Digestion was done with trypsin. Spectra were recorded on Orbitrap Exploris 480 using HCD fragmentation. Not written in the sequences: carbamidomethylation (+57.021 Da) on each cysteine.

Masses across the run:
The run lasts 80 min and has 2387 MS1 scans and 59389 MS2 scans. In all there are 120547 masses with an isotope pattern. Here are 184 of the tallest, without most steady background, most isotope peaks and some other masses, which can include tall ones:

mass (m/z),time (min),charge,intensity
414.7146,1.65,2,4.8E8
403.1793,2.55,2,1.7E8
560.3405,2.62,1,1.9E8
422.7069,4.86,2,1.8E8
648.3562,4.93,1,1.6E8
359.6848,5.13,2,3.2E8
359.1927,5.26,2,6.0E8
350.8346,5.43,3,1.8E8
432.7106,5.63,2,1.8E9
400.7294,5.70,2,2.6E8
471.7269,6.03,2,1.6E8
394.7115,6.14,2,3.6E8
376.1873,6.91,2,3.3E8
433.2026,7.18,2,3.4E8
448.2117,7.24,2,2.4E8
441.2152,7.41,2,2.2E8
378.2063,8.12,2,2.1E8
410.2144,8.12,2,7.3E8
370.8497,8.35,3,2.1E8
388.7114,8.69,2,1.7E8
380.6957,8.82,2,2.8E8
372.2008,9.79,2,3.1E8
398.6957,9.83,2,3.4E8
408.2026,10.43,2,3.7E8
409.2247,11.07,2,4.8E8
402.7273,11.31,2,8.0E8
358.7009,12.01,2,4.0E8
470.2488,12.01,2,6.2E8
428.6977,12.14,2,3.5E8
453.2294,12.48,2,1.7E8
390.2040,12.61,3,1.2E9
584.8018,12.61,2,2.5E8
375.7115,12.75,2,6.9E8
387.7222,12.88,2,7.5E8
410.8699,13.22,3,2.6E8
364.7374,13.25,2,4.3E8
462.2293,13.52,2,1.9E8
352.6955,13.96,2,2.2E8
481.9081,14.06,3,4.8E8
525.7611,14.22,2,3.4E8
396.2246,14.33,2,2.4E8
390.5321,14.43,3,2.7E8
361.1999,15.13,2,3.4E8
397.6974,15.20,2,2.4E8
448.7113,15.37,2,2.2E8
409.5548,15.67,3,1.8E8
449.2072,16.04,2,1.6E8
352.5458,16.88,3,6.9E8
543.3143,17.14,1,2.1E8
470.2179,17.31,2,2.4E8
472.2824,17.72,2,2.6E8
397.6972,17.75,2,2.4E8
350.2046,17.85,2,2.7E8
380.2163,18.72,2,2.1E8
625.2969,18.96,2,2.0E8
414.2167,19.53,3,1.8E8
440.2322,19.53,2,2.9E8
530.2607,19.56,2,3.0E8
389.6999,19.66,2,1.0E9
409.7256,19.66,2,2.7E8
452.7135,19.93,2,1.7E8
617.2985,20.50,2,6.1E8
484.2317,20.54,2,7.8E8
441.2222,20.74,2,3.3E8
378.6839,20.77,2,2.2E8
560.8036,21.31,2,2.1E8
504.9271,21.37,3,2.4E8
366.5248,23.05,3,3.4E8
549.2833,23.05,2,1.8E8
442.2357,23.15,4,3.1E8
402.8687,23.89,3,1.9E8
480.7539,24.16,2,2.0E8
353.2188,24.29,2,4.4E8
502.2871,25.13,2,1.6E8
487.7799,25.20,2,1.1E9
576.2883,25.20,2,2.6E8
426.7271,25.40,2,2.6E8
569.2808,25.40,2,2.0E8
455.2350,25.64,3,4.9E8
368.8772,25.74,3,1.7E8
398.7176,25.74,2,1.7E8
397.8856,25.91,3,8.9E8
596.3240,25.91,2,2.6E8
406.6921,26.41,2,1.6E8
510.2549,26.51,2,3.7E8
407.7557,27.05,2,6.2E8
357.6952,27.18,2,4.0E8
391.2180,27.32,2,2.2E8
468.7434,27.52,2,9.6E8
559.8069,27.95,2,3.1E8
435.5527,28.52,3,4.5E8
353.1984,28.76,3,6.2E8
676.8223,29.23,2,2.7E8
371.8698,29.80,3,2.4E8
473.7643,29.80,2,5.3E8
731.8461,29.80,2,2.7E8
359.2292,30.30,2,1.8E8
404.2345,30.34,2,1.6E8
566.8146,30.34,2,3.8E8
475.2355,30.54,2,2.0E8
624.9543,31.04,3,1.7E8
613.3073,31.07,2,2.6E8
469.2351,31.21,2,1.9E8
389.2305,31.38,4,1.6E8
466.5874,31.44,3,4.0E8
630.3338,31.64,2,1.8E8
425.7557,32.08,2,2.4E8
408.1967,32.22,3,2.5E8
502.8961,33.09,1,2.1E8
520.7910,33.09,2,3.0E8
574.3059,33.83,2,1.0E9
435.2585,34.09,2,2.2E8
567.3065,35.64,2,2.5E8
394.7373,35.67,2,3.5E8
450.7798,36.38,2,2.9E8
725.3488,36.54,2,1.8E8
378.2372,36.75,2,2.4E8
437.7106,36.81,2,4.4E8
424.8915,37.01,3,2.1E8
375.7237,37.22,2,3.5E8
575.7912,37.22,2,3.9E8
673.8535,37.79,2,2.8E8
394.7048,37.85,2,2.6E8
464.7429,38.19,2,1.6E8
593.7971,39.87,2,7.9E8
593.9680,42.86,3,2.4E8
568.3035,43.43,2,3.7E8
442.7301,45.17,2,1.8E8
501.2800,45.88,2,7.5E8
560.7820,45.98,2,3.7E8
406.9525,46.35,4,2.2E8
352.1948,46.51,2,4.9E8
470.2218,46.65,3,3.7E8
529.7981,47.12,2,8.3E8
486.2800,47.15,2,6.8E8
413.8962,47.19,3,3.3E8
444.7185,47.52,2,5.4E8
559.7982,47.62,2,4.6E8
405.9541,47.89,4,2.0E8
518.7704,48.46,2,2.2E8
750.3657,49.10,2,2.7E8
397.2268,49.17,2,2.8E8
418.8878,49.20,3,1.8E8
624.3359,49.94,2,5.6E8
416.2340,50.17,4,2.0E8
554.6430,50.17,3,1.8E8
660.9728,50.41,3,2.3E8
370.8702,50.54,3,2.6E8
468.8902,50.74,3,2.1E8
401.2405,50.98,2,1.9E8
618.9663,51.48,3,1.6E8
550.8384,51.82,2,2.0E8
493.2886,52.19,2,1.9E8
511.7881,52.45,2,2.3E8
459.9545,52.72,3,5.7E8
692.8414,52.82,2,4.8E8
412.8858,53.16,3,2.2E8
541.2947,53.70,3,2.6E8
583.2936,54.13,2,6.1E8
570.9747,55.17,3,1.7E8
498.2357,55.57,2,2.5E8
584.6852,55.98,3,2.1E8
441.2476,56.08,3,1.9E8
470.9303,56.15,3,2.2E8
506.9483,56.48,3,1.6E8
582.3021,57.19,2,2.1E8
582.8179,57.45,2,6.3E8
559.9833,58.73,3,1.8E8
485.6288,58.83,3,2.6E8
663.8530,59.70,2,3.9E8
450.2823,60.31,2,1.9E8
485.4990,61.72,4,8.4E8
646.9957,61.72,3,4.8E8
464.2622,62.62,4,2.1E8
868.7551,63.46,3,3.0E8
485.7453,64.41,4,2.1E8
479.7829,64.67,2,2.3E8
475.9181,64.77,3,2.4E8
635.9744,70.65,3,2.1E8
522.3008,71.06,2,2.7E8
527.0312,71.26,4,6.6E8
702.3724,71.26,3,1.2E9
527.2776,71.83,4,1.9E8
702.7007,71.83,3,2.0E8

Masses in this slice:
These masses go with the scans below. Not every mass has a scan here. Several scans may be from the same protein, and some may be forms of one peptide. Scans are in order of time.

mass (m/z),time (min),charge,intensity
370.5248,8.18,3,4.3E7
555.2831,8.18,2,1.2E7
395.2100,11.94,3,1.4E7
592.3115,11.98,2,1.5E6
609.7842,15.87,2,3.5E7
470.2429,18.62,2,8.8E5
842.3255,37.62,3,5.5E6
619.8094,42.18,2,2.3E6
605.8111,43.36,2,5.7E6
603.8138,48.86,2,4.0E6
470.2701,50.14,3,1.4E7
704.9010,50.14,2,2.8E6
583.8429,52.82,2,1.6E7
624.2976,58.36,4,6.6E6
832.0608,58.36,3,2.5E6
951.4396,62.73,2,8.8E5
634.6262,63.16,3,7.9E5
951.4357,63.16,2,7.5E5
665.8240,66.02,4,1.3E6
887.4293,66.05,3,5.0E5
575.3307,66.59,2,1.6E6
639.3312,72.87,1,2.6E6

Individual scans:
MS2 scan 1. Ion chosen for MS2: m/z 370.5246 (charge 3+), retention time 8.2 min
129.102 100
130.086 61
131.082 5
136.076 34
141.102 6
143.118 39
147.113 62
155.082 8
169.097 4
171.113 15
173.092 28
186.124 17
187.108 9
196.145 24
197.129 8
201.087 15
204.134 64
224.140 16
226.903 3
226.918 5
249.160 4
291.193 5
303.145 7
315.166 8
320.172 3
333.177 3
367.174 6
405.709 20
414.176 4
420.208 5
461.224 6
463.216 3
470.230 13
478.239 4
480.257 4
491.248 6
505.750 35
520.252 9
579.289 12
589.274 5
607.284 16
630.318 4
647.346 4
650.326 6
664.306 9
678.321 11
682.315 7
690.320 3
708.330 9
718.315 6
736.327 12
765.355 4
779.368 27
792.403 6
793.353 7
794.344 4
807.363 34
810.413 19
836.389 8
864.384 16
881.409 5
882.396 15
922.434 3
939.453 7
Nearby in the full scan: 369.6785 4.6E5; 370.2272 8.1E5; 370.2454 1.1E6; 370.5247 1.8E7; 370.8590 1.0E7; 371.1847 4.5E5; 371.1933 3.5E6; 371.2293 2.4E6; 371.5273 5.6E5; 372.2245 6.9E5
Sequence: VAEYRASEGK - 0.99
Annotation: 129.10 y1-18; 130.09 y1-17; 136.08 imm(Y); 143.12 a2; 147.11 y1; 171.11 b2; 173.09 internal AE-28; 186.12 y2-18; 187.11 y2-17; 201.09 internal AE; 204.13 y2; 315.17 y3-18; 320.17 internal YR; 333.18 y3; 405.71 y7^2+; 420.21 y4; 461.22 y8-18^2+; 463.22 b4; 470.23 y8^2+; 478.24 internal YRAS; 491.25 y5; 505.75 y9^2+; 520.25 internal AEYR; 630.32 y6-17; 647.35 y6; 792.40 y7-18; 810.41 y7; 922.43 y8-17; 939.45 y8

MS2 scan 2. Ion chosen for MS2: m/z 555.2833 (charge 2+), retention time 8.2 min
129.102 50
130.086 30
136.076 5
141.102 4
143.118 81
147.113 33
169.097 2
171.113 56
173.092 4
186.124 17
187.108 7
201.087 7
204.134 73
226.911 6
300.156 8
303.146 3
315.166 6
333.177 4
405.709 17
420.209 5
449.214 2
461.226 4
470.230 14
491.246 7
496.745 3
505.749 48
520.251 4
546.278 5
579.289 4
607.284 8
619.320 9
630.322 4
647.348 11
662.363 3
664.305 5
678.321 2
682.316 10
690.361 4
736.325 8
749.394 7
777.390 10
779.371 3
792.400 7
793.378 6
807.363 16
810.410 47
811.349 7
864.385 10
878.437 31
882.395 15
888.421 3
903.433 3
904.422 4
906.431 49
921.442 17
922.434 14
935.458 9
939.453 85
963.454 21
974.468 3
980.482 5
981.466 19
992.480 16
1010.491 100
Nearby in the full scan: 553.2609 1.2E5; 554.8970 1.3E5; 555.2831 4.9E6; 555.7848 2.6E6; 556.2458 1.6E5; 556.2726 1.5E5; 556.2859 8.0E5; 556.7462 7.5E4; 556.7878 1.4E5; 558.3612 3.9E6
Same neutral mass as scan 1, at another charge and at about the same time. The peaks in common include scan 1's y4, y5, y6, y7, y7^2+, y8, y8^2+ and y9^2+.
Sequence: VAEYRASEGK - 0.99
Annotation: 129.10 y1-18; 130.09 y1-17; 136.08 imm(Y); 143.12 a2; 147.11 y1; 171.11 b2; 173.09 internal AE-28; 186.12 y2-18; 187.11 y2-17; 201.09 internal AE; 204.13 y2; 300.16 b3; 315.17 y3-18; 333.18 y3; 405.71 y7^2+; 420.21 y4; 449.21 internal EYR; 461.23 y8-18^2+; 470.23 y8^2+; 491.25 y5; 496.75 y9-18^2+; 505.75 y9^2+; 520.25 internal AEYR; 546.28 precursor-18^2+; 619.32 b5; 630.32 y6-17; 647.35 y6; 662.36 a6; 690.36 b6; 749.39 a7; 777.39 b7; 792.40 y7-18; 793.38 y7-17; 810.41 y7; 878.44 a8; 888.42 b8-18; 906.43 b8; 921.44 y8-18; 922.43 y8-17; 935.46 a9; 939.45 y8; 963.45 b9; 992.48 y9-18; 1010.49 y9

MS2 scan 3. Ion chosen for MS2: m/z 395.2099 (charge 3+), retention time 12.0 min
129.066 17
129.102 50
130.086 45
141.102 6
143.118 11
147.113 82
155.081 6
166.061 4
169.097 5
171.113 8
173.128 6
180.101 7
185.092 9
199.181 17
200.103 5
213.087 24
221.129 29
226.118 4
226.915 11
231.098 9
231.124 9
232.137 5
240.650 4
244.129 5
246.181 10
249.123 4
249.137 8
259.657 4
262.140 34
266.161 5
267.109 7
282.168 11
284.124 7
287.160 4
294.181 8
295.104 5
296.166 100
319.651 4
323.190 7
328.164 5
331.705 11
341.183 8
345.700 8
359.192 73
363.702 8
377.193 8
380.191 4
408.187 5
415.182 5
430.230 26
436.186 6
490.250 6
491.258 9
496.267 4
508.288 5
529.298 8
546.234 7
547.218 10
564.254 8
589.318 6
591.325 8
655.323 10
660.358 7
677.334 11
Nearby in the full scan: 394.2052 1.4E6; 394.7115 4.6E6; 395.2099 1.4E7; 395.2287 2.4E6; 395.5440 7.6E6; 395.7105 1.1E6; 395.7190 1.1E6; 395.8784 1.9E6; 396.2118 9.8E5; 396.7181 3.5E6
Sequence: KHEIM[+15.9949]VAPDK - 0.99
Annotation: 129.10 y1-18; 130.09 y1-17; 147.11 y1; 180.10 y3^2+; 244.13 y2-18; 249.14 b2-17; 262.14 y2; 266.16 b2; 284.12 internal APD; 319.65 b5-17^2+; 328.16 b5^2+; 341.18 y3-18; 359.19 y3; 377.19 b3-18; 380.19 internal HEI; 430.23 y4; 491.26 b4-17; 508.29 b4; 529.30 y5; 591.33 b5-64; 655.32 b5

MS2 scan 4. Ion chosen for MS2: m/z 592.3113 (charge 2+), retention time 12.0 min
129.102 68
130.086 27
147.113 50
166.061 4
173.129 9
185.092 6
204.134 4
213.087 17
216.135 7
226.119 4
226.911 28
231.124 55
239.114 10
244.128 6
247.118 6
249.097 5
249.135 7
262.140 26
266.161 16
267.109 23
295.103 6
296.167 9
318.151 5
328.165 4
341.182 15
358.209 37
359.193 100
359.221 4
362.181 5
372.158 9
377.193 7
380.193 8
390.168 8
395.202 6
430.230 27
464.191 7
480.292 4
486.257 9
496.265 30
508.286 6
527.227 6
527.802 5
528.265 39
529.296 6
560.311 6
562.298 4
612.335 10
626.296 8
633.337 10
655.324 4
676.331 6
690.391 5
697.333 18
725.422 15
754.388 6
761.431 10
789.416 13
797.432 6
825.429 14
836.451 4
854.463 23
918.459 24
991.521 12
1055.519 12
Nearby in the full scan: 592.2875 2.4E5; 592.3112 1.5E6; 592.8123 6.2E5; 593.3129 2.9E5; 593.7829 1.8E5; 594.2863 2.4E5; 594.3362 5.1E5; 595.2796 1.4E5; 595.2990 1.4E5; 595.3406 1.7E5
The same neutral mass as scan 3, in a different charge state and at about the same time. Recurring here: scan 3's b4, b5, b5^2+, y1, y2, y3, y4 and y5.
Sequence: KHEIM[+15.9949]VAPDK - 0.99
Annotation: 129.10 y1-18; 130.09 y1-17; 147.11 y1; 185.09 internal PD-28; 213.09 internal PD; 239.11 internal HE-28; 244.13 y2-18; 249.10 internal HE-18; 249.14 b2-17; 262.14 y2; 266.16 b2; 267.11 internal HE; 318.15 internal M[+15.9949]VA; 328.17 b5^2+; 341.18 y3-18; 359.19 y3; 362.18 internal HEI-18; 372.16 internal EIM[+15.9949]-18; 377.19 b3-18; 380.19 internal HEI; 390.17 internal EIM[+15.9949]; 395.20 b3; 430.23 y4; 480.29 a4; 496.27 y9-64^2+; 508.29 b4; 527.23 internal HEIM[+15.9949]; 528.27 y9^2+; 529.30 y5; 560.31 precursor-64^2+; 612.34 y6-64; 655.32 b5; 676.33 y6; 690.39 b6-64; 725.42 y7-64; 754.39 b6; 761.43 b7-64; 789.42 y7; 797.43 a7; 825.43 b7; 854.46 y8-64; 918.46 y8; 991.52 y9-64; 1055.52 y9

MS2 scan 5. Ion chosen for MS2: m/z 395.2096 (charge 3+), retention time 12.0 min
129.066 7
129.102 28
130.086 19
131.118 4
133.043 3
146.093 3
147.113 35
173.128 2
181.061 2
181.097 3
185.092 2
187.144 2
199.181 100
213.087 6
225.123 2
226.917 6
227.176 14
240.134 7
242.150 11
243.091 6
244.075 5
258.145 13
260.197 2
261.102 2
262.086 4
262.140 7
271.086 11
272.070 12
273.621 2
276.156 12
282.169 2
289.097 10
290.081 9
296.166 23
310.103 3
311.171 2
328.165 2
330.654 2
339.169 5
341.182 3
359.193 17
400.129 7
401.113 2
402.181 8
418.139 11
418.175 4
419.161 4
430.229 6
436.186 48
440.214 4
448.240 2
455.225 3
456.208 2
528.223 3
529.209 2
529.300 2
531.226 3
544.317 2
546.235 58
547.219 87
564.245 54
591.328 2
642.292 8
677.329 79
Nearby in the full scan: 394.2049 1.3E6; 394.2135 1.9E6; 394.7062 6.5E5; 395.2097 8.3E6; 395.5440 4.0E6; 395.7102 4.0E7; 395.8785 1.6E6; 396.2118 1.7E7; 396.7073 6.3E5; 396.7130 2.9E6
The same precursor as scan 3 and at about the same time. The peaks in common include that scan's b5^2+, y1, y2, y3, y4 and y5.
Sequence: KHEIM[+15.9949]VAPDK - 0.90
Annotation: 129.10 y1-18; 130.09 y1-17; 147.11 y1; 262.14 y2; 328.17 b5^2+; 341.18 y3-18; 359.19 y3; 430.23 y4; 529.30 y5; 591.33 b5-64

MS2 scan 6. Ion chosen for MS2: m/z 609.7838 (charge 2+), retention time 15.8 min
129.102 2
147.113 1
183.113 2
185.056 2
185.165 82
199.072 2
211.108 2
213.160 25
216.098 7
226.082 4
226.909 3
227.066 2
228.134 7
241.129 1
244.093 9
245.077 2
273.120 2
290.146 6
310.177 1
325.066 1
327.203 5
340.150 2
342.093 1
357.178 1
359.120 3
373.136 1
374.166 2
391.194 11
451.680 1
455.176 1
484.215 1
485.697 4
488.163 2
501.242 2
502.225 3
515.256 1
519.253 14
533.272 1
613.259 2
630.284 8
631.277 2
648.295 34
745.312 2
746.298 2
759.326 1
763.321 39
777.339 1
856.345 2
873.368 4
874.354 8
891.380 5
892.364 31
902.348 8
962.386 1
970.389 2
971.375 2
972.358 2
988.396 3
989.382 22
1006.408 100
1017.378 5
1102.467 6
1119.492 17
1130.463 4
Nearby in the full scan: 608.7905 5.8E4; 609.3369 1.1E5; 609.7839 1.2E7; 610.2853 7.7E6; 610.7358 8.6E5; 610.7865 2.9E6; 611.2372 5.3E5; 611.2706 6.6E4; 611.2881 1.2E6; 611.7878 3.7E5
Sequence: VLNEDEQTRD - 0.99
Annotation: 185.17 a2; 213.16 b2; 216.10 internal NE-28; 226.08 internal NE-18; 227.07 internal ED-18; 228.13 internal LN; 244.09 internal NE; 245.08 internal ED; 273.12 y2-17; 290.15 y2; 310.18 b3-17; 327.20 b3; 357.18 internal LNE; 359.12 internal NED; 373.14 internal DEQ; 374.17 y3-17; 391.19 y3; 488.16 internal NEDE; 501.24 y4-18; 502.23 y4-17; 515.26 internal EQTR; 519.25 y4; 630.28 y5-18; 648.30 y5; 745.31 y6-18; 746.30 y6-17; 763.32 y6; 874.35 y7-18; 892.36 y7; 988.40 y8-18; 989.38 y8-17; 1006.41 y8; 1102.47 y9-17; 1119.49 y9

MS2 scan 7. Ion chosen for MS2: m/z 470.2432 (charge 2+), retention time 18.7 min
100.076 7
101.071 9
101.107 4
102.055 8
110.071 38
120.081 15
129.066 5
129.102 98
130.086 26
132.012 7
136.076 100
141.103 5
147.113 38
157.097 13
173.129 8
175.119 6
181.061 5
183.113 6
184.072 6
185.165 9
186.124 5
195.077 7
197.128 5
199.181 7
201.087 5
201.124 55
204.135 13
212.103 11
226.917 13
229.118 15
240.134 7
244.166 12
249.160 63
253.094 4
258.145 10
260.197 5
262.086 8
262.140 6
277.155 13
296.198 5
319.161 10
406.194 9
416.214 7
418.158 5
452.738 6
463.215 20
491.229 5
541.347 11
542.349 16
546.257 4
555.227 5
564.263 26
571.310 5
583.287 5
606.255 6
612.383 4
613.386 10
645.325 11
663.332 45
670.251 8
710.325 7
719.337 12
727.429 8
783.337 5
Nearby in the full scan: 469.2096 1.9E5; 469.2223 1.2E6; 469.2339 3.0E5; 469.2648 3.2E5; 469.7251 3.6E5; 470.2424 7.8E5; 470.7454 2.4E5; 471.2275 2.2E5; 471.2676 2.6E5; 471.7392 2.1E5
Sequence: YIVTGSGDK - 0.99
Annotation: 101.11 imm(K); 129.10 y1-18; 130.09 y1-17; 136.08 imm(Y); 147.11 y1; 173.13 internal VT-28; 183.11 internal VT-18; 201.12 internal VT; 240.13 internal VTG-18; 249.16 a2; 258.15 internal VTG; 262.14 y2; 277.16 b2; 319.16 y3; 406.19 y4; 463.22 y5; 546.26 y6-18; 564.26 y6; 645.33 y7-18; 663.33 y7

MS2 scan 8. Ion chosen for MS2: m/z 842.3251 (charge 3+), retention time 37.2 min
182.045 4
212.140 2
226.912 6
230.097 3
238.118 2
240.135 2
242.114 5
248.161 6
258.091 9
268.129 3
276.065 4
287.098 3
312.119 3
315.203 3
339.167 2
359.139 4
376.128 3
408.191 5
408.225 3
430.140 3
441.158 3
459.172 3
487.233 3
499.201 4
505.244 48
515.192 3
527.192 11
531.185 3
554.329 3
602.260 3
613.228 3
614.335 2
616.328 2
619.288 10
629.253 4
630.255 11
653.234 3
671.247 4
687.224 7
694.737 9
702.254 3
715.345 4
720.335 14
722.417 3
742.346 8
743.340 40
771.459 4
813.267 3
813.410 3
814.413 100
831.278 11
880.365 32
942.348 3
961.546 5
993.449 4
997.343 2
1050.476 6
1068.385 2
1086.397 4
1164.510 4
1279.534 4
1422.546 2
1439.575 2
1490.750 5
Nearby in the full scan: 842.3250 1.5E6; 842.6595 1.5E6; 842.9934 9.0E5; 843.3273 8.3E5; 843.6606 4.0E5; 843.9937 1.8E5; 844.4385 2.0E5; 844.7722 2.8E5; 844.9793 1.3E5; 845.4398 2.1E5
Sequence: SGPPCGDCPSACDNGLCTNPCTK - 0.99
Annotation: 242.11 b3; 248.16 y2; 287.10 internal DNG; 339.17 b4; 359.14 internal PCT; 376.13 internal CTN; 408.19 y3; 430.14 internal PCGD; 487.23 y4-18; 499.20 b5; 505.24 y4; 527.19 internal PPCGD; 531.19 internal PSACD; 602.26 y5-17; 619.29 y5; 653.23 b7-18; 671.25 b7; 687.22 internal PPCGDC; 720.34 y6; 813.27 b8-18; 831.28 b8; 880.37 y7; 993.45 y8; 997.34 b10-18; 1050.48 y9; 1068.39 b11-18; 1086.40 b11; 1164.51 y10; 1279.53 y11; 1422.55 y12-17; 1439.58 y12

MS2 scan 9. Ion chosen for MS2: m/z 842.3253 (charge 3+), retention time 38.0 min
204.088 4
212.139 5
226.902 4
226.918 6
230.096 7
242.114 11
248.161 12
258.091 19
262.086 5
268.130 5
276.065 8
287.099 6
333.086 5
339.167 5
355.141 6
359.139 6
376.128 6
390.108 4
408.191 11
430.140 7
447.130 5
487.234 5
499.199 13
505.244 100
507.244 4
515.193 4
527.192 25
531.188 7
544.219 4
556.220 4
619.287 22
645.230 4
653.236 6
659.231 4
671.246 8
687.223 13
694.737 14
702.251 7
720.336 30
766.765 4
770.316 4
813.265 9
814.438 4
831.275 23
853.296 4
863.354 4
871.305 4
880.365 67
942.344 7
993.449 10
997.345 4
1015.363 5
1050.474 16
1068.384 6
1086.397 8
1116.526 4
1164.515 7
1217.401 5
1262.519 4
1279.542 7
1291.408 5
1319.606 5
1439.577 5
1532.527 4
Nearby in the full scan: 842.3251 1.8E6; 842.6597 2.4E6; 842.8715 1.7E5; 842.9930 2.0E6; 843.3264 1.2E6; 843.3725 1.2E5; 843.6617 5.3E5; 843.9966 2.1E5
The same precursor as scan 8. Shared peaks include scan 8's y5, y6, y7, y8, y9, y10, y11 and y12.
Sequence: SGPPCGDCPSACDNGLCTNPCTK - 0.99
Annotation: 230.10 internal PC-28; 242.11 b3; 248.16 y2; 258.09 internal PC; 262.09 internal CT; 276.07 internal DC; 287.10 internal DNG; 333.09 internal CGD; 339.17 b4; 359.14 internal PCT; 376.13 internal CTN; 390.11 internal CDN; 408.19 y3; 430.14 internal PCGD; 447.13 internal CDNG; 487.23 y4-18; 499.20 b5; 505.24 y4; 527.19 internal PPCGD; 531.19 internal PSACD; 556.22 b6; 619.29 y5; 645.23 internal PSACDN; 653.24 b7-18; 671.25 b7; 687.22 internal PPCGDC; 720.34 y6; 813.27 b8-18; 831.28 b8; 880.37 y7; 993.45 y8; 997.35 b10-18; 1015.36 b10; 1050.47 y9; 1068.38 b11-18; 1086.40 b11; 1164.52 y10; 1262.52 y11-17; 1279.54 y11; 1439.58 y12; 1532.53 b15

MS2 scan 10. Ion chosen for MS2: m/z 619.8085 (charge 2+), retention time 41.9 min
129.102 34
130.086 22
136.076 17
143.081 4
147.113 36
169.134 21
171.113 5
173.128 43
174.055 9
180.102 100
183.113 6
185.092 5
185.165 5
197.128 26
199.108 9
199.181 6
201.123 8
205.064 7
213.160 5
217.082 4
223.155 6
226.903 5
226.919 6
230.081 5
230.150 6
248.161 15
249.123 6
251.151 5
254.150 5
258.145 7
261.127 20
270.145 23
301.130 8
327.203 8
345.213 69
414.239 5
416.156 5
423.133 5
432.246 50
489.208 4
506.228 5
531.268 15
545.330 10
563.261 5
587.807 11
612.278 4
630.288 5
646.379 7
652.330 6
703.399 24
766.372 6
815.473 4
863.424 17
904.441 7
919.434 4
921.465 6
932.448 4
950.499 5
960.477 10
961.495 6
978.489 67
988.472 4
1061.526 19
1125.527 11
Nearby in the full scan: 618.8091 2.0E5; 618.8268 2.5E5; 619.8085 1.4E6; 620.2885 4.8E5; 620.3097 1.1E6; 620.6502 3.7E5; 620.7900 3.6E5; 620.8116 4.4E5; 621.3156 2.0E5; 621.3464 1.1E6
Sequence: IM[+15.9949]GW[+31.9898]GTISPTK - 0.90
Annotation: 129.10 y1-18; 130.09 y1-17; 147.11 y1; 171.11 internal PT-28; 173.13 internal IS-28; 183.11 internal IS-18; 185.09 internal SP; 197.13 b2-64; 199.11 internal PT; 201.12 internal IS; 205.06 internal M[+15.9949]G; 230.15 y2-18; 248.16 y2; 254.15 b3-64; 261.13 b2; 327.20 y3-18; 345.21 y3; 414.24 y4-18; 423.13 internal M[+15.9949]GW[+31.9898]; 432.25 y4; 531.27 y10-64^2+; 545.33 y5; 563.26 y10^2+; 587.81 precursor-64^2+; 630.29 b6-64; 646.38 y6; 703.40 y7; 904.44 y8-17; 921.47 y8; 960.48 y9-18; 978.49 y9; 1061.53 y10-64; 1125.53 y10

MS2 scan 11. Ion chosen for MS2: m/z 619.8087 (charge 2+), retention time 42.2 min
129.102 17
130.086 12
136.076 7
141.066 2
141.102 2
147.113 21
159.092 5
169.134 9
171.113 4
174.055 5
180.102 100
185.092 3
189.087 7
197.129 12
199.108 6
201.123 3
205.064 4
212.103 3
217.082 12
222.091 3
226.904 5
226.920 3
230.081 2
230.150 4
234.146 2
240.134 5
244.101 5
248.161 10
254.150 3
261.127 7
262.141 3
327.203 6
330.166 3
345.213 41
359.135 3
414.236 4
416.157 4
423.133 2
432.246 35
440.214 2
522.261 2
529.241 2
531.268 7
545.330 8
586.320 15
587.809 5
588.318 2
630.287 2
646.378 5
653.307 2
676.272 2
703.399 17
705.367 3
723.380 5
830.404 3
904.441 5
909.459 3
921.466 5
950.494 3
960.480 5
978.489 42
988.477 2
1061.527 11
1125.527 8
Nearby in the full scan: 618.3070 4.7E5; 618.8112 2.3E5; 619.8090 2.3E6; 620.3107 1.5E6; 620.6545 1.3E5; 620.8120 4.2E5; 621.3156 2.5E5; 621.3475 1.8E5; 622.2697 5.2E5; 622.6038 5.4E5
The same precursor as scan 10 and at about the same time. The peaks in common include that scan's y3, y4, y5, y6, y7, y8, y9 and y10.
Sequence: IM[+15.9949]GW[+31.9898]GTISPTK - 0.90
Annotation: 129.10 y1-18; 130.09 y1-17; 147.11 y1; 159.09 imm(W); 171.11 internal PT-28; 185.09 internal SP; 197.13 b2-64; 199.11 internal PT; 201.12 internal IS; 205.06 internal M[+15.9949]G; 230.15 y2-18; 248.16 y2; 254.15 b3-64; 261.13 b2; 327.20 y3-18; 345.21 y3; 414.24 y4-18; 423.13 internal M[+15.9949]GW[+31.9898]; 432.25 y4; 529.24 b5-64; 545.33 y5; 587.81 precursor-64^2+; 630.29 b6-64; 646.38 y6; 676.27 b6-18; 703.40 y7; 830.40 b8-64; 904.44 y8-17; 921.47 y8; 960.48 y9-18; 978.49 y9; 1061.53 y10-64; 1125.53 y10

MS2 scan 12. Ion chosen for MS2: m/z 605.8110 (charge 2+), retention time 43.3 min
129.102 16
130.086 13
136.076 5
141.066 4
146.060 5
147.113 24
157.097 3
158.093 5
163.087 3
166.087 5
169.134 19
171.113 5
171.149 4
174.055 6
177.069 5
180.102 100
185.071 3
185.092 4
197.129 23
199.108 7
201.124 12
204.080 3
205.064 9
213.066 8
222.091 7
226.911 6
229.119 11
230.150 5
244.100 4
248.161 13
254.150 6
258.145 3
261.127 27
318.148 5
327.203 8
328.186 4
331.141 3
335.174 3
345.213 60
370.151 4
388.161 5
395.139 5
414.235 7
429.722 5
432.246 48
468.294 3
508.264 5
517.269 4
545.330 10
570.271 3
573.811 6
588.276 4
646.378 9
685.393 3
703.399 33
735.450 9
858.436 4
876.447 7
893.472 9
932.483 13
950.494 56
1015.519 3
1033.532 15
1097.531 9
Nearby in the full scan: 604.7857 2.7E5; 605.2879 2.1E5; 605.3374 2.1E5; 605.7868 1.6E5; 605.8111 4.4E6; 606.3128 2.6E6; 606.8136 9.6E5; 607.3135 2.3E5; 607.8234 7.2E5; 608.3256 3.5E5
Relative to scan 10, the neutral mass is about 27.99 Da lighter. Recurring here: that scan's b2, y1, y2, y3, y4, y5, y6 and y7. Moved by the same mass: scan 10's y8 to 893.47, y9 to 950.49, y10 to 1097.53.
Sequence: IM[+15.9949]GW[+3.9949]GTISPTK - 0.90
Annotation: 129.10 y1-18; 130.09 y1-17; 147.11 y1; 157.10 internal SP-28; 171.11 internal PT-28; 177.07 internal M[+15.9949]G-28; 185.09 internal SP; 197.13 b2-64; 199.11 internal PT; 201.12 internal IS; 205.06 internal M[+15.9949]G; 230.15 y2-18; 248.16 y2; 254.15 b3-64; 261.13 b2; 318.15 b3; 327.20 y3-18; 328.19 y3-17; 345.21 y3; 395.14 internal M[+15.9949]GW[+3.9949]; 414.24 y4-18; 432.25 y4; 545.33 y5; 573.81 precursor-64^2+; 646.38 y6; 685.39 y7-18; 703.40 y7; 876.45 y8-17; 893.47 y8; 932.48 y9-18; 950.49 y9; 1033.53 y10-64; 1097.53 y10

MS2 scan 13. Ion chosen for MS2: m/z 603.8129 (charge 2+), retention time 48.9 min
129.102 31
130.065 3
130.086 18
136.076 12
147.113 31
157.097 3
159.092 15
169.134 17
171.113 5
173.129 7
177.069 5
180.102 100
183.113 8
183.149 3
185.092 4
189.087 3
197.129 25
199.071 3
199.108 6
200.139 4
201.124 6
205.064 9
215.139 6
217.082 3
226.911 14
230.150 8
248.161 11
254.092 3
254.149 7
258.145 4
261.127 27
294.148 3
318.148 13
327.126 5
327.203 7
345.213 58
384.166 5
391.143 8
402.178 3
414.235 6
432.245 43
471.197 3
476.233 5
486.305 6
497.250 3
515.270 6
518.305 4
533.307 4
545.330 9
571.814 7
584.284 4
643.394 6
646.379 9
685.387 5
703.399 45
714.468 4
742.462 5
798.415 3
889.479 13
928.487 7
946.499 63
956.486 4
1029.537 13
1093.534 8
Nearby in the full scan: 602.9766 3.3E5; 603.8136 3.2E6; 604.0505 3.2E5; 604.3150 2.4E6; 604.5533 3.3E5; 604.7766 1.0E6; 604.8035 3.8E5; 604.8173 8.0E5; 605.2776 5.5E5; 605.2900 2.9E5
Relative to scan 12, the neutral mass is about 4.00 Da lighter. Shared peaks include that scan's b3, y1, y2, y3, y4, y5, y6 and y7. Shifted by that mass: scan 12's y8 to 889.48, y9 to 946.50, y10 to 1093.53.
Sequence: IM[+15.9949]GWGTISPTK - 0.99
Annotation: 129.10 y1-18; 130.09 y1-17; 147.11 y1; 157.10 internal SP-28; 159.09 imm(W); 171.11 internal PT-28; 173.13 internal IS-28; 177.07 internal M[+15.9949]G-28; 183.11 internal IS-18; 185.09 internal SP; 197.13 b2-64; 199.11 internal PT; 201.12 internal IS; 205.06 internal M[+15.9949]G; 215.14 internal TI; 230.15 y2-18; 248.16 y2; 254.15 b3-64; 261.13 b2; 318.15 b3; 327.20 y3-18; 345.21 y3; 391.14 internal M[+15.9949]GW; 402.18 internal GWGT; 414.24 y4-18; 432.25 y4; 497.25 b5-64; 545.33 y5; 571.81 precursor-64^2+; 646.38 y6; 685.39 y7-18; 703.40 y7; 798.42 b8-64; 889.48 y8; 928.49 y9-18; 946.50 y9; 1029.54 y10-64; 1093.53 y10

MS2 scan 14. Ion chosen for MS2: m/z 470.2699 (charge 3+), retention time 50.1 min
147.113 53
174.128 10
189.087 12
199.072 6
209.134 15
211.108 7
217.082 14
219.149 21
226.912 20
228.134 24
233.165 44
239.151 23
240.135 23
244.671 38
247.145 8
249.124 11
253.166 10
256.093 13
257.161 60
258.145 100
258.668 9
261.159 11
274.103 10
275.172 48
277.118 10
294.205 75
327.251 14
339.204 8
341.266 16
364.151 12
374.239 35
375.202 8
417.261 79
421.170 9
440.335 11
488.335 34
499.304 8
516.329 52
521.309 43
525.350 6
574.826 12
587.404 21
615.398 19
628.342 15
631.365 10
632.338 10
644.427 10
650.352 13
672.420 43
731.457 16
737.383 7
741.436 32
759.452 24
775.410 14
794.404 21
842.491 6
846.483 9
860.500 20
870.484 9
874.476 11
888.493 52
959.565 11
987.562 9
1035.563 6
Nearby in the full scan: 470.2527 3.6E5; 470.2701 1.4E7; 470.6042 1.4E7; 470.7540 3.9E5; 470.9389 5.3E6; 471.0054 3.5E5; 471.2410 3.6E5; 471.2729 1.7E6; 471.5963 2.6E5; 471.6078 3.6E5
Sequence: FIRVVGSEFVQK - 0.99
Annotation: 147.11 y1; 189.09 internal SE-28; 199.07 internal SE-18; 209.13 b3^2+; 217.08 internal SE; 219.15 internal FV-28; 228.13 internal VQ; 233.17 a2; 247.15 internal FV; 249.12 internal EF-28; 256.09 internal GSE-18; 257.16 y2-18; 258.15 y2-17; 258.67 b4^2+; 261.16 b2; 274.10 internal GSE; 275.17 y2; 277.12 internal EF; 364.15 internal SEF; 374.24 y3; 375.20 internal FVQ; 417.26 b3; 421.17 internal GSEF; 488.34 a4; 499.30 b4-17; 516.33 b4; 521.31 y4; 574.83 y10^2+; 587.40 a5; 615.40 b5; 631.37 y11^2+; 632.34 y5-18; 644.43 a6; 650.35 y5; 672.42 b6; 731.46 a7; 737.38 y6; 741.44 b7-18; 759.45 b7; 794.40 y7; 860.50 a8; 870.48 b8-18; 888.49 b8; 1035.56 b9

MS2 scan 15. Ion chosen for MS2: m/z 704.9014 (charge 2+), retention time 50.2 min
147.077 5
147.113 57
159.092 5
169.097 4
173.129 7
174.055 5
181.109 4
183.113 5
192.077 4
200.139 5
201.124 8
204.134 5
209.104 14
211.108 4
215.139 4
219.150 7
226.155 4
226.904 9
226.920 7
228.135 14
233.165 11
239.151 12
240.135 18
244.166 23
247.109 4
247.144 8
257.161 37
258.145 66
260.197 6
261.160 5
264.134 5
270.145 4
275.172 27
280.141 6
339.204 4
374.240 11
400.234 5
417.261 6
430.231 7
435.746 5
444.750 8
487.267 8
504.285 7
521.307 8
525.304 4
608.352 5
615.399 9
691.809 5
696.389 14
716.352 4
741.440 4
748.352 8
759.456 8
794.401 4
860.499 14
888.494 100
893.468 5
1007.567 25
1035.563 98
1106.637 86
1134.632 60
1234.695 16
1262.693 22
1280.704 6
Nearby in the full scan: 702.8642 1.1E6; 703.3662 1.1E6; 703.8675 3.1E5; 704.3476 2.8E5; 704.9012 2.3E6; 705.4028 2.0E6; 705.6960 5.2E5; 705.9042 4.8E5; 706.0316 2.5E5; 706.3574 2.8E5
Same neutral mass as scan 14, at another charge and at about the same time. The peaks in common include scan 14's b7, b8, b9, y1, y2, y3, y4 and y7.
Sequence: FIRVVGSEFVQK - 0.99
Annotation: 147.11 y1; 200.14 internal VQ-28; 219.15 internal FV-28; 228.14 internal VQ; 233.17 a2; 247.14 internal FV; 257.16 y2-18; 258.15 y2-17; 261.16 b2; 275.17 y2; 374.24 y3; 400.23 b3-17; 417.26 b3; 435.75 b8-18^2+; 444.75 b8^2+; 504.29 y4-17; 521.31 y4; 615.40 b5; 696.39 precursor-17^2+; 741.44 b7-18; 759.46 b7; 794.40 y7; 860.50 a8; 888.49 b8; 893.47 y8; 1007.57 a9; 1035.56 b9; 1106.64 a10; 1134.63 b10; 1234.70 a11; 1262.69 b11

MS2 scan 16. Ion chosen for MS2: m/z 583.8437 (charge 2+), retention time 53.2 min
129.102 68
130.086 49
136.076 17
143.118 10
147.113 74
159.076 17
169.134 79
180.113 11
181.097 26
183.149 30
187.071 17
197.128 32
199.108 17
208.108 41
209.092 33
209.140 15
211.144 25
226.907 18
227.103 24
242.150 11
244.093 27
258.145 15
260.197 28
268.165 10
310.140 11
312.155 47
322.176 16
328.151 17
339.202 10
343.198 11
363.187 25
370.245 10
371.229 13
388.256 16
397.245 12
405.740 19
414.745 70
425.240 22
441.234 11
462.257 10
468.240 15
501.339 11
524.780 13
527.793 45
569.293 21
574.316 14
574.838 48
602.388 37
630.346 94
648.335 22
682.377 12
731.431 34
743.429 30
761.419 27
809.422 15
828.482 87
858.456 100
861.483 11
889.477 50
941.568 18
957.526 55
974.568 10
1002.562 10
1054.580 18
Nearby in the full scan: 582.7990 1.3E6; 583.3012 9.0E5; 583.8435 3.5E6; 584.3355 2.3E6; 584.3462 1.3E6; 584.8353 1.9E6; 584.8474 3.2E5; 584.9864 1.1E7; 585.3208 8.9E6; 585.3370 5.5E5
Sequence: QPLPETLQLK - 0.99
Annotation: 129.10 y1-18; 130.09 y1-17; 147.11 y1; 208.11 b2-18; 209.09 b2-17; 260.20 y2; 310.14 internal PET-18; 322.18 b3-17; 328.15 internal PET; 339.20 b3; 343.20 internal TLQ; 370.25 y3-18; 371.23 y3-17; 388.26 y3; 405.74 y7-18^2+; 414.75 y7^2+; 441.23 internal LPET; 501.34 y4; 569.29 internal PETLQ; 574.84 precursor-18^2+; 602.39 y5; 648.34 b6-18; 682.38 internal PETLQL; 731.43 y6; 761.42 b7-18; 828.48 y7; 889.48 b8-18; 941.57 y8; 1002.56 b9-18

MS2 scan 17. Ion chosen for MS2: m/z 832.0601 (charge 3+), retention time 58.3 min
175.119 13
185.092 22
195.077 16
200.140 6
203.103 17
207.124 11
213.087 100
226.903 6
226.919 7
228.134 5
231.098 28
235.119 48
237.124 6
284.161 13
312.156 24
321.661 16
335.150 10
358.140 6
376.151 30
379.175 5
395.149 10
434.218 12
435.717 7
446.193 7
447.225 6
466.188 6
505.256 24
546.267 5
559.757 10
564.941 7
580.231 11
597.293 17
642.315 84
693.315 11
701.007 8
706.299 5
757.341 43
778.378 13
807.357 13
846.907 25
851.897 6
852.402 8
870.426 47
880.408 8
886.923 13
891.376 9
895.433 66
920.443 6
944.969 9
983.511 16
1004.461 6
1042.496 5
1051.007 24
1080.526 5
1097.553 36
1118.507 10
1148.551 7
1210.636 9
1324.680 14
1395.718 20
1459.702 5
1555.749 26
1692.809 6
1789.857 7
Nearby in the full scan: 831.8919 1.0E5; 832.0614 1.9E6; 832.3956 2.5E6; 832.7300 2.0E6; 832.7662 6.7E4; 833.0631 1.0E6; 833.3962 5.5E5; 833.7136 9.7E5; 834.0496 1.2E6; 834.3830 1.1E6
Sequence: ETYPDVPHCANINILDHAVCR - 0.99
Annotation: 175.12 y1; 200.14 internal NI-28; 203.10 a2; 207.12 internal PH-28; 213.09 b2-18; 228.13 internal NI; 231.10 b2; 235.12 internal PH; 312.16 internal PDV; 321.66 y5^2+; 335.15 y2; 376.15 b3-18; 379.18 y6^2+; 395.15 internal PHC; 434.22 y3; 435.72 y7^2+; 466.19 internal PHCA; 505.26 y4; 546.27 internal PDVPH; 580.23 internal PHCAN; 642.32 y5; 693.32 internal PHCANI; 701.01 y18^3+; 706.30 internal PDVPHC; 757.34 y6; 778.38 y13^2+; 846.91 y14^2+; 870.43 y7; 886.92 y15-17^2+; 895.43 y15^2+; 944.97 y16^2+; 983.51 y8; 1042.50 y18-17^2+; 1051.01 y18^2+; 1097.55 y9; 1210.64 y10; 1324.68 y11; 1395.72 y12; 1555.75 y13; 1692.81 y14; 1789.86 y15

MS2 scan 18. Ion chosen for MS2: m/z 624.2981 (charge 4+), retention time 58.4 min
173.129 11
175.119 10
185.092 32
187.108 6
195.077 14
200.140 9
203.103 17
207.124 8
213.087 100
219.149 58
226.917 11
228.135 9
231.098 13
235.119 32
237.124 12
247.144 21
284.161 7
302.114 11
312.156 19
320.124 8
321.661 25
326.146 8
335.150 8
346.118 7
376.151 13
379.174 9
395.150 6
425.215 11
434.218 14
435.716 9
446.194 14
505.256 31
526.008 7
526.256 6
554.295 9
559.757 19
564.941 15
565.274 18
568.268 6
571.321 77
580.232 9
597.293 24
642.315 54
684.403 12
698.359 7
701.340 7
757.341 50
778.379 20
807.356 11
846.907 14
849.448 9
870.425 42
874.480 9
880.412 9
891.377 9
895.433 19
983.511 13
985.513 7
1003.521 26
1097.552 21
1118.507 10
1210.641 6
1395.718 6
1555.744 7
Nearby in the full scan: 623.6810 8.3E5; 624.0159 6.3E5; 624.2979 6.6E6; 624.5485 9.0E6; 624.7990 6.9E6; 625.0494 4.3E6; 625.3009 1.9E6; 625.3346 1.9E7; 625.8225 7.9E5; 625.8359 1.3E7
The same neutral mass as scan 17, at another charge and at about the same time. Shared peaks include scan 17's y8, y9, y10, y12, y13, y13^2+, y14^2+ and y15^2+.
Sequence: ETYPDVPHCANINILDHAVCR - 0.99
Annotation: 175.12 y1; 200.14 internal NI-28; 203.10 a2; 207.12 internal PH-28; 213.09 b2-18; 228.14 internal NI; 231.10 b2; 235.12 internal PH; 312.16 internal PDV; 321.66 y5^2+; 335.15 y2; 346.12 internal CAN; 376.15 b3-18; 379.17 y6^2+; 395.15 internal PHC; 434.22 y3; 435.72 y7^2+; 505.26 y4; 526.01 y18^4+; 526.26 y18^4+ isotope; 564.94 y14^3+; 565.27 y14^3+ isotope; 580.23 internal PHCAN; 597.29 y15^3+; 642.32 y5; 698.36 y12^2+; 757.34 y6; 778.38 y13^2+; 846.91 y14^2+; 870.43 y7; 895.43 y15^2+; 983.51 y8; 1097.55 y9; 1210.64 y10; 1395.72 y12; 1555.74 y13

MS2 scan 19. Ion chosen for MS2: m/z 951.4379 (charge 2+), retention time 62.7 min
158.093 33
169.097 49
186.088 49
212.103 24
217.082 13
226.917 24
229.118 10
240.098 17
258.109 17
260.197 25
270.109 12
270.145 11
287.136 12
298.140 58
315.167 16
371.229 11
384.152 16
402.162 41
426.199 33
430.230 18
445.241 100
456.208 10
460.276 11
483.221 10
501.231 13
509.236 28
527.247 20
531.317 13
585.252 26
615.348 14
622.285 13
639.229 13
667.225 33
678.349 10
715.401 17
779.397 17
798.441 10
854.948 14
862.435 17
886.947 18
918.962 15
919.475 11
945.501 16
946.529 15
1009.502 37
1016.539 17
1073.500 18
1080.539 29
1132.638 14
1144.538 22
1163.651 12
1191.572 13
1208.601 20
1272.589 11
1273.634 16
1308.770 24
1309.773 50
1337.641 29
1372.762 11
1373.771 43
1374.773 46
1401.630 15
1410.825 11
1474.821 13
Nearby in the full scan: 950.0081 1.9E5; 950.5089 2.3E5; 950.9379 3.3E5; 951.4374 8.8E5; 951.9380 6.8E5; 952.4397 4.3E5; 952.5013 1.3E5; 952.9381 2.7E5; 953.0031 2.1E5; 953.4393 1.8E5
Sequence: NATN[+0.9840]VEQSFMTM[+15.9949]AAEIK - 0.99
Annotation: 158.09 a2; 186.09 b2; 260.20 y2; 270.11 b3-17; 287.14 b3; 371.23 y3-18; 384.15 b4-18; 402.16 b4; 460.28 y4; 483.22 b5-18; 501.23 b5; 531.32 y5; 678.35 y6; 715.40 y7-64; 779.40 y7; 1080.54 y10-64; 1144.54 y10; 1208.60 y11-64; 1272.59 y11; 1337.64 y12-64; 1401.63 y12

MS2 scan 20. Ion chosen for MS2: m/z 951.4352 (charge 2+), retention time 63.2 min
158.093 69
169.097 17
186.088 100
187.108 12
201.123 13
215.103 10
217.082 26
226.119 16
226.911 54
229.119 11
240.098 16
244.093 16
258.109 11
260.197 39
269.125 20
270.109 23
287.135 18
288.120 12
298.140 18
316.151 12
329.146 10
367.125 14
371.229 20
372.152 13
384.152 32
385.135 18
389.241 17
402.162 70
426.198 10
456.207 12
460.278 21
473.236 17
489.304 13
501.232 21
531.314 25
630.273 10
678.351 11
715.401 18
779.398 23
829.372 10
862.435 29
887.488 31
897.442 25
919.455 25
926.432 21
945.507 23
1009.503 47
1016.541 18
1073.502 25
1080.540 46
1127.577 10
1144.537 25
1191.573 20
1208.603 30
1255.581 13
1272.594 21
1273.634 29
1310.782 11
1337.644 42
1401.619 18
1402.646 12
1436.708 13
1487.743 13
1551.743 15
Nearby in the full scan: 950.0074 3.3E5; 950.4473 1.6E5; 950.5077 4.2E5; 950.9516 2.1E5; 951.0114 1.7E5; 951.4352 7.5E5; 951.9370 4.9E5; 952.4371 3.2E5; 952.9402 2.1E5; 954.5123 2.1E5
The same precursor as scan 19 and at about the same time. Shared peaks include scan 19's b5, y2, y4, y5, y6, y7, y10 and y11.
Sequence: NATN[+0.9840]VEQSFMTM[+15.9949]AAEIK - 0.98
Annotation: 158.09 a2; 186.09 b2; 187.11 internal N[+0.9840]V-28; 201.12 internal VE-28; 215.10 internal N[+0.9840]V; 217.08 internal TN[+0.9840]; 229.12 internal VE; 240.10 internal EQ-18; 258.11 internal EQ; 260.20 y2; 269.13 b3-18; 270.11 b3-17; 287.14 b3; 288.12 internal ATN[+0.9840]; 298.14 internal TN[+0.9840]V-18; 316.15 internal TN[+0.9840]V; 371.23 y3-18; 384.15 b4-18; 385.14 b4-17; 389.24 y3; 402.16 b4; 460.28 y4; 473.24 a5; 501.23 b5; 531.31 y5; 630.27 b6; 678.35 y6; 715.40 y7-64; 779.40 y7; 1080.54 y10-64; 1144.54 y10; 1208.60 y11-64; 1255.58 y11-17; 1272.59 y11; 1337.64 y12-64; 1436.71 y13-64; 1551.74 y14-64

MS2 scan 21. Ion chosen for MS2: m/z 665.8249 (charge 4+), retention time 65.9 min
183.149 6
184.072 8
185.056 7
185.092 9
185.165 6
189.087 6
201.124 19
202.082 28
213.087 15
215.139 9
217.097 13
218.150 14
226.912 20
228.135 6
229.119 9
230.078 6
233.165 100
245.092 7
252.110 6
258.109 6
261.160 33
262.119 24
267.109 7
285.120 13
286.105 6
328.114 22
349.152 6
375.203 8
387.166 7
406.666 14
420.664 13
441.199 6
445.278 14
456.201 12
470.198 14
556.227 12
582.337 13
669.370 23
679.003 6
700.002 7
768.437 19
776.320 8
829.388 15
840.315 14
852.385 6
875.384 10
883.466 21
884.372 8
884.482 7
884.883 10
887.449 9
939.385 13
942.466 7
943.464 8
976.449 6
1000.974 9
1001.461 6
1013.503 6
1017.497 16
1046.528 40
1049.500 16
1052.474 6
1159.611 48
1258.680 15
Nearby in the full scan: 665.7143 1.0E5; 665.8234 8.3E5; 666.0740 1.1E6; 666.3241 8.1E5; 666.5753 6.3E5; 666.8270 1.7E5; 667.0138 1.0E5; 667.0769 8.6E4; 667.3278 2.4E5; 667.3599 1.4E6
Sequence: VFNTTPDDLDM[+15.9949]HVIYDVSHNIAK - 0.99
Annotation: 201.12 y2-17; 218.15 y2; 328.11 internal PDD; 441.20 internal PDDL; 445.28 y4; 556.23 internal PDDLD; 582.34 y5; 669.37 y6; 700.00 y18^3+; 768.44 y7; 883.47 y8; 943.46 y16^2+; 1000.97 y17^2+; 1017.50 y18-64^2+; 1046.53 y9; 1049.50 y18^2+; 1159.61 y10; 1258.68 y11

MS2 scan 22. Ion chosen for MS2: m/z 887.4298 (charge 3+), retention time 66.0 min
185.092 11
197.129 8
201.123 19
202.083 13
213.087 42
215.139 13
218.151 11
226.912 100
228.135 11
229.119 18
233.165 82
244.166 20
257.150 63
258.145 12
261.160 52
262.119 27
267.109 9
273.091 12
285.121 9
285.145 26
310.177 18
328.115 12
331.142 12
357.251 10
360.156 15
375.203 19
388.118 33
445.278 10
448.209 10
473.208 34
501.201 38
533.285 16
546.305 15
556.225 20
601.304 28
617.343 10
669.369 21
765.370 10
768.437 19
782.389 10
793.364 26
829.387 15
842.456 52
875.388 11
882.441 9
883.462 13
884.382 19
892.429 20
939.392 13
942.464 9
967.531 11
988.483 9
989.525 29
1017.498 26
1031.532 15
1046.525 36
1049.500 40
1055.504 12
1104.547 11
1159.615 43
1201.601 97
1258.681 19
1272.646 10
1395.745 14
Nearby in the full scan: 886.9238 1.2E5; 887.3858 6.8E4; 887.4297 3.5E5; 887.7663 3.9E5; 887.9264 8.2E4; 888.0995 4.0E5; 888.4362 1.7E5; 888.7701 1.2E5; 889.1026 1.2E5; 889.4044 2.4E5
Same neutral mass as scan 21, in a different charge state and at about the same time. Shared peaks include that scan's y4, y6, y7, y8, y9, y10, y11 and y18^2+.
Sequence: VFNTTPDDLDM[+15.9949]HVIYDVSHNIAK - 0.90
Annotation: 201.12 y2-17; 218.15 y2; 445.28 y4; 669.37 y6; 768.44 y7; 883.46 y8; 1017.50 y18-64^2+; 1046.53 y9; 1049.50 y18^2+; 1159.62 y10; 1258.68 y11; 1395.75 y12

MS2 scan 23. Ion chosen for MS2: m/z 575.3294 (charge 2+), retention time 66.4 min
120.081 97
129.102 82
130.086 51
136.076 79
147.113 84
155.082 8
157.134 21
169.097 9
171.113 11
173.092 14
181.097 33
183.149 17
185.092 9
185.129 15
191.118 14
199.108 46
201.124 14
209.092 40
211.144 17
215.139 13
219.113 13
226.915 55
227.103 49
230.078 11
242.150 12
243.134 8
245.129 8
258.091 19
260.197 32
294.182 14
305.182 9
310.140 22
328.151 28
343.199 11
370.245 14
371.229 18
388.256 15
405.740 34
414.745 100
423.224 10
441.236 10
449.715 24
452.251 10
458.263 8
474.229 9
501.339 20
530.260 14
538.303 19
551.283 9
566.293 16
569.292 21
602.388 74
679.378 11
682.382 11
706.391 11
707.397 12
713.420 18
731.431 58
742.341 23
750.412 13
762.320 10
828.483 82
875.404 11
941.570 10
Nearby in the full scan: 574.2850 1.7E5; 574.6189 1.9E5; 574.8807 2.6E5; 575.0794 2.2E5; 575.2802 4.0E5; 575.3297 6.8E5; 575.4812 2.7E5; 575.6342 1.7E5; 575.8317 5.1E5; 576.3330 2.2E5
Against scan 16, this peptide measures about 17.03 Da lighter. The peaks in common include that scan's y2, y3, y4, y5, y6, y7, y7^2+ and y8.
Sequence: [-17.0265]-QPLPETLQLK - 0.99
Annotation: 129.10 y1-18; 130.09 y1-17; 147.11 y1; 181.10 a2; 183.15 internal PL-28; 199.11 internal PE-28; 209.09 b2; 211.14 internal PL; 215.14 internal TL; 227.10 internal PE; 242.15 internal LQ; 260.20 y2; 294.18 a3; 310.14 internal PET-18; 328.15 internal PET; 343.20 internal TLQ; 370.25 y3-18; 371.23 y3-17; 388.26 y3; 405.74 y7-18^2+; 414.75 y7^2+; 441.24 internal LPET; 501.34 y4; 530.26 b5-18; 569.29 internal PETLQ; 602.39 y5; 682.38 internal PETLQL; 713.42 y6-18; 731.43 y6; 828.48 y7; 941.57 y8

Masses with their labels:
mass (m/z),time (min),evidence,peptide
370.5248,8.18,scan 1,VAEYRASEGK
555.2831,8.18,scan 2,VAEYRASEGK
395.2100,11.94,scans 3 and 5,KHEIM[+15.9949]VAPDK
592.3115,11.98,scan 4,KHEIM[+15.9949]VAPDK
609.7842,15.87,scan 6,VLNEDEQTRD
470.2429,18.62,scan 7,YIVTGSGDK
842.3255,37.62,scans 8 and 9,SGPPCGDCPSACDNGLCTNPCTK
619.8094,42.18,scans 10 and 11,IM[+15.9949]GW[+31.9898]GTISPTK
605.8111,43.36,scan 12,IM[+15.9949]GW[+3.9949]GTISPTK
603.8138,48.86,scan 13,IM[+15.9949]GWGTISPTK
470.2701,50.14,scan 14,FIRVVGSEFVQK
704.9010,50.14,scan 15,FIRVVGSEFVQK
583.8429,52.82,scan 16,QPLPETLQLK
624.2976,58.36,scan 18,ETYPDVPHCANINILDHAVCR
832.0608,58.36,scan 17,ETYPDVPHCANINILDHAVCR
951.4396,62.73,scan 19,NATN[+0.9840]VEQSFMTM[+15.9949]AAEIK
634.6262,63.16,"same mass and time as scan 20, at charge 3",NATN[+0.9840]VEQSFMTM[+15.9949]AAEIK
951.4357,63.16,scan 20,NATN[+0.9840]VEQSFMTM[+15.9949]AAEIK
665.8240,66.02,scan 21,VFNTTPDDLDM[+15.9949]HVIYDVSHNIAK
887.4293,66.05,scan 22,VFNTTPDDLDM[+15.9949]HVIYDVSHNIAK
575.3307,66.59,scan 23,[-17.0265]-QPLPETLQLK
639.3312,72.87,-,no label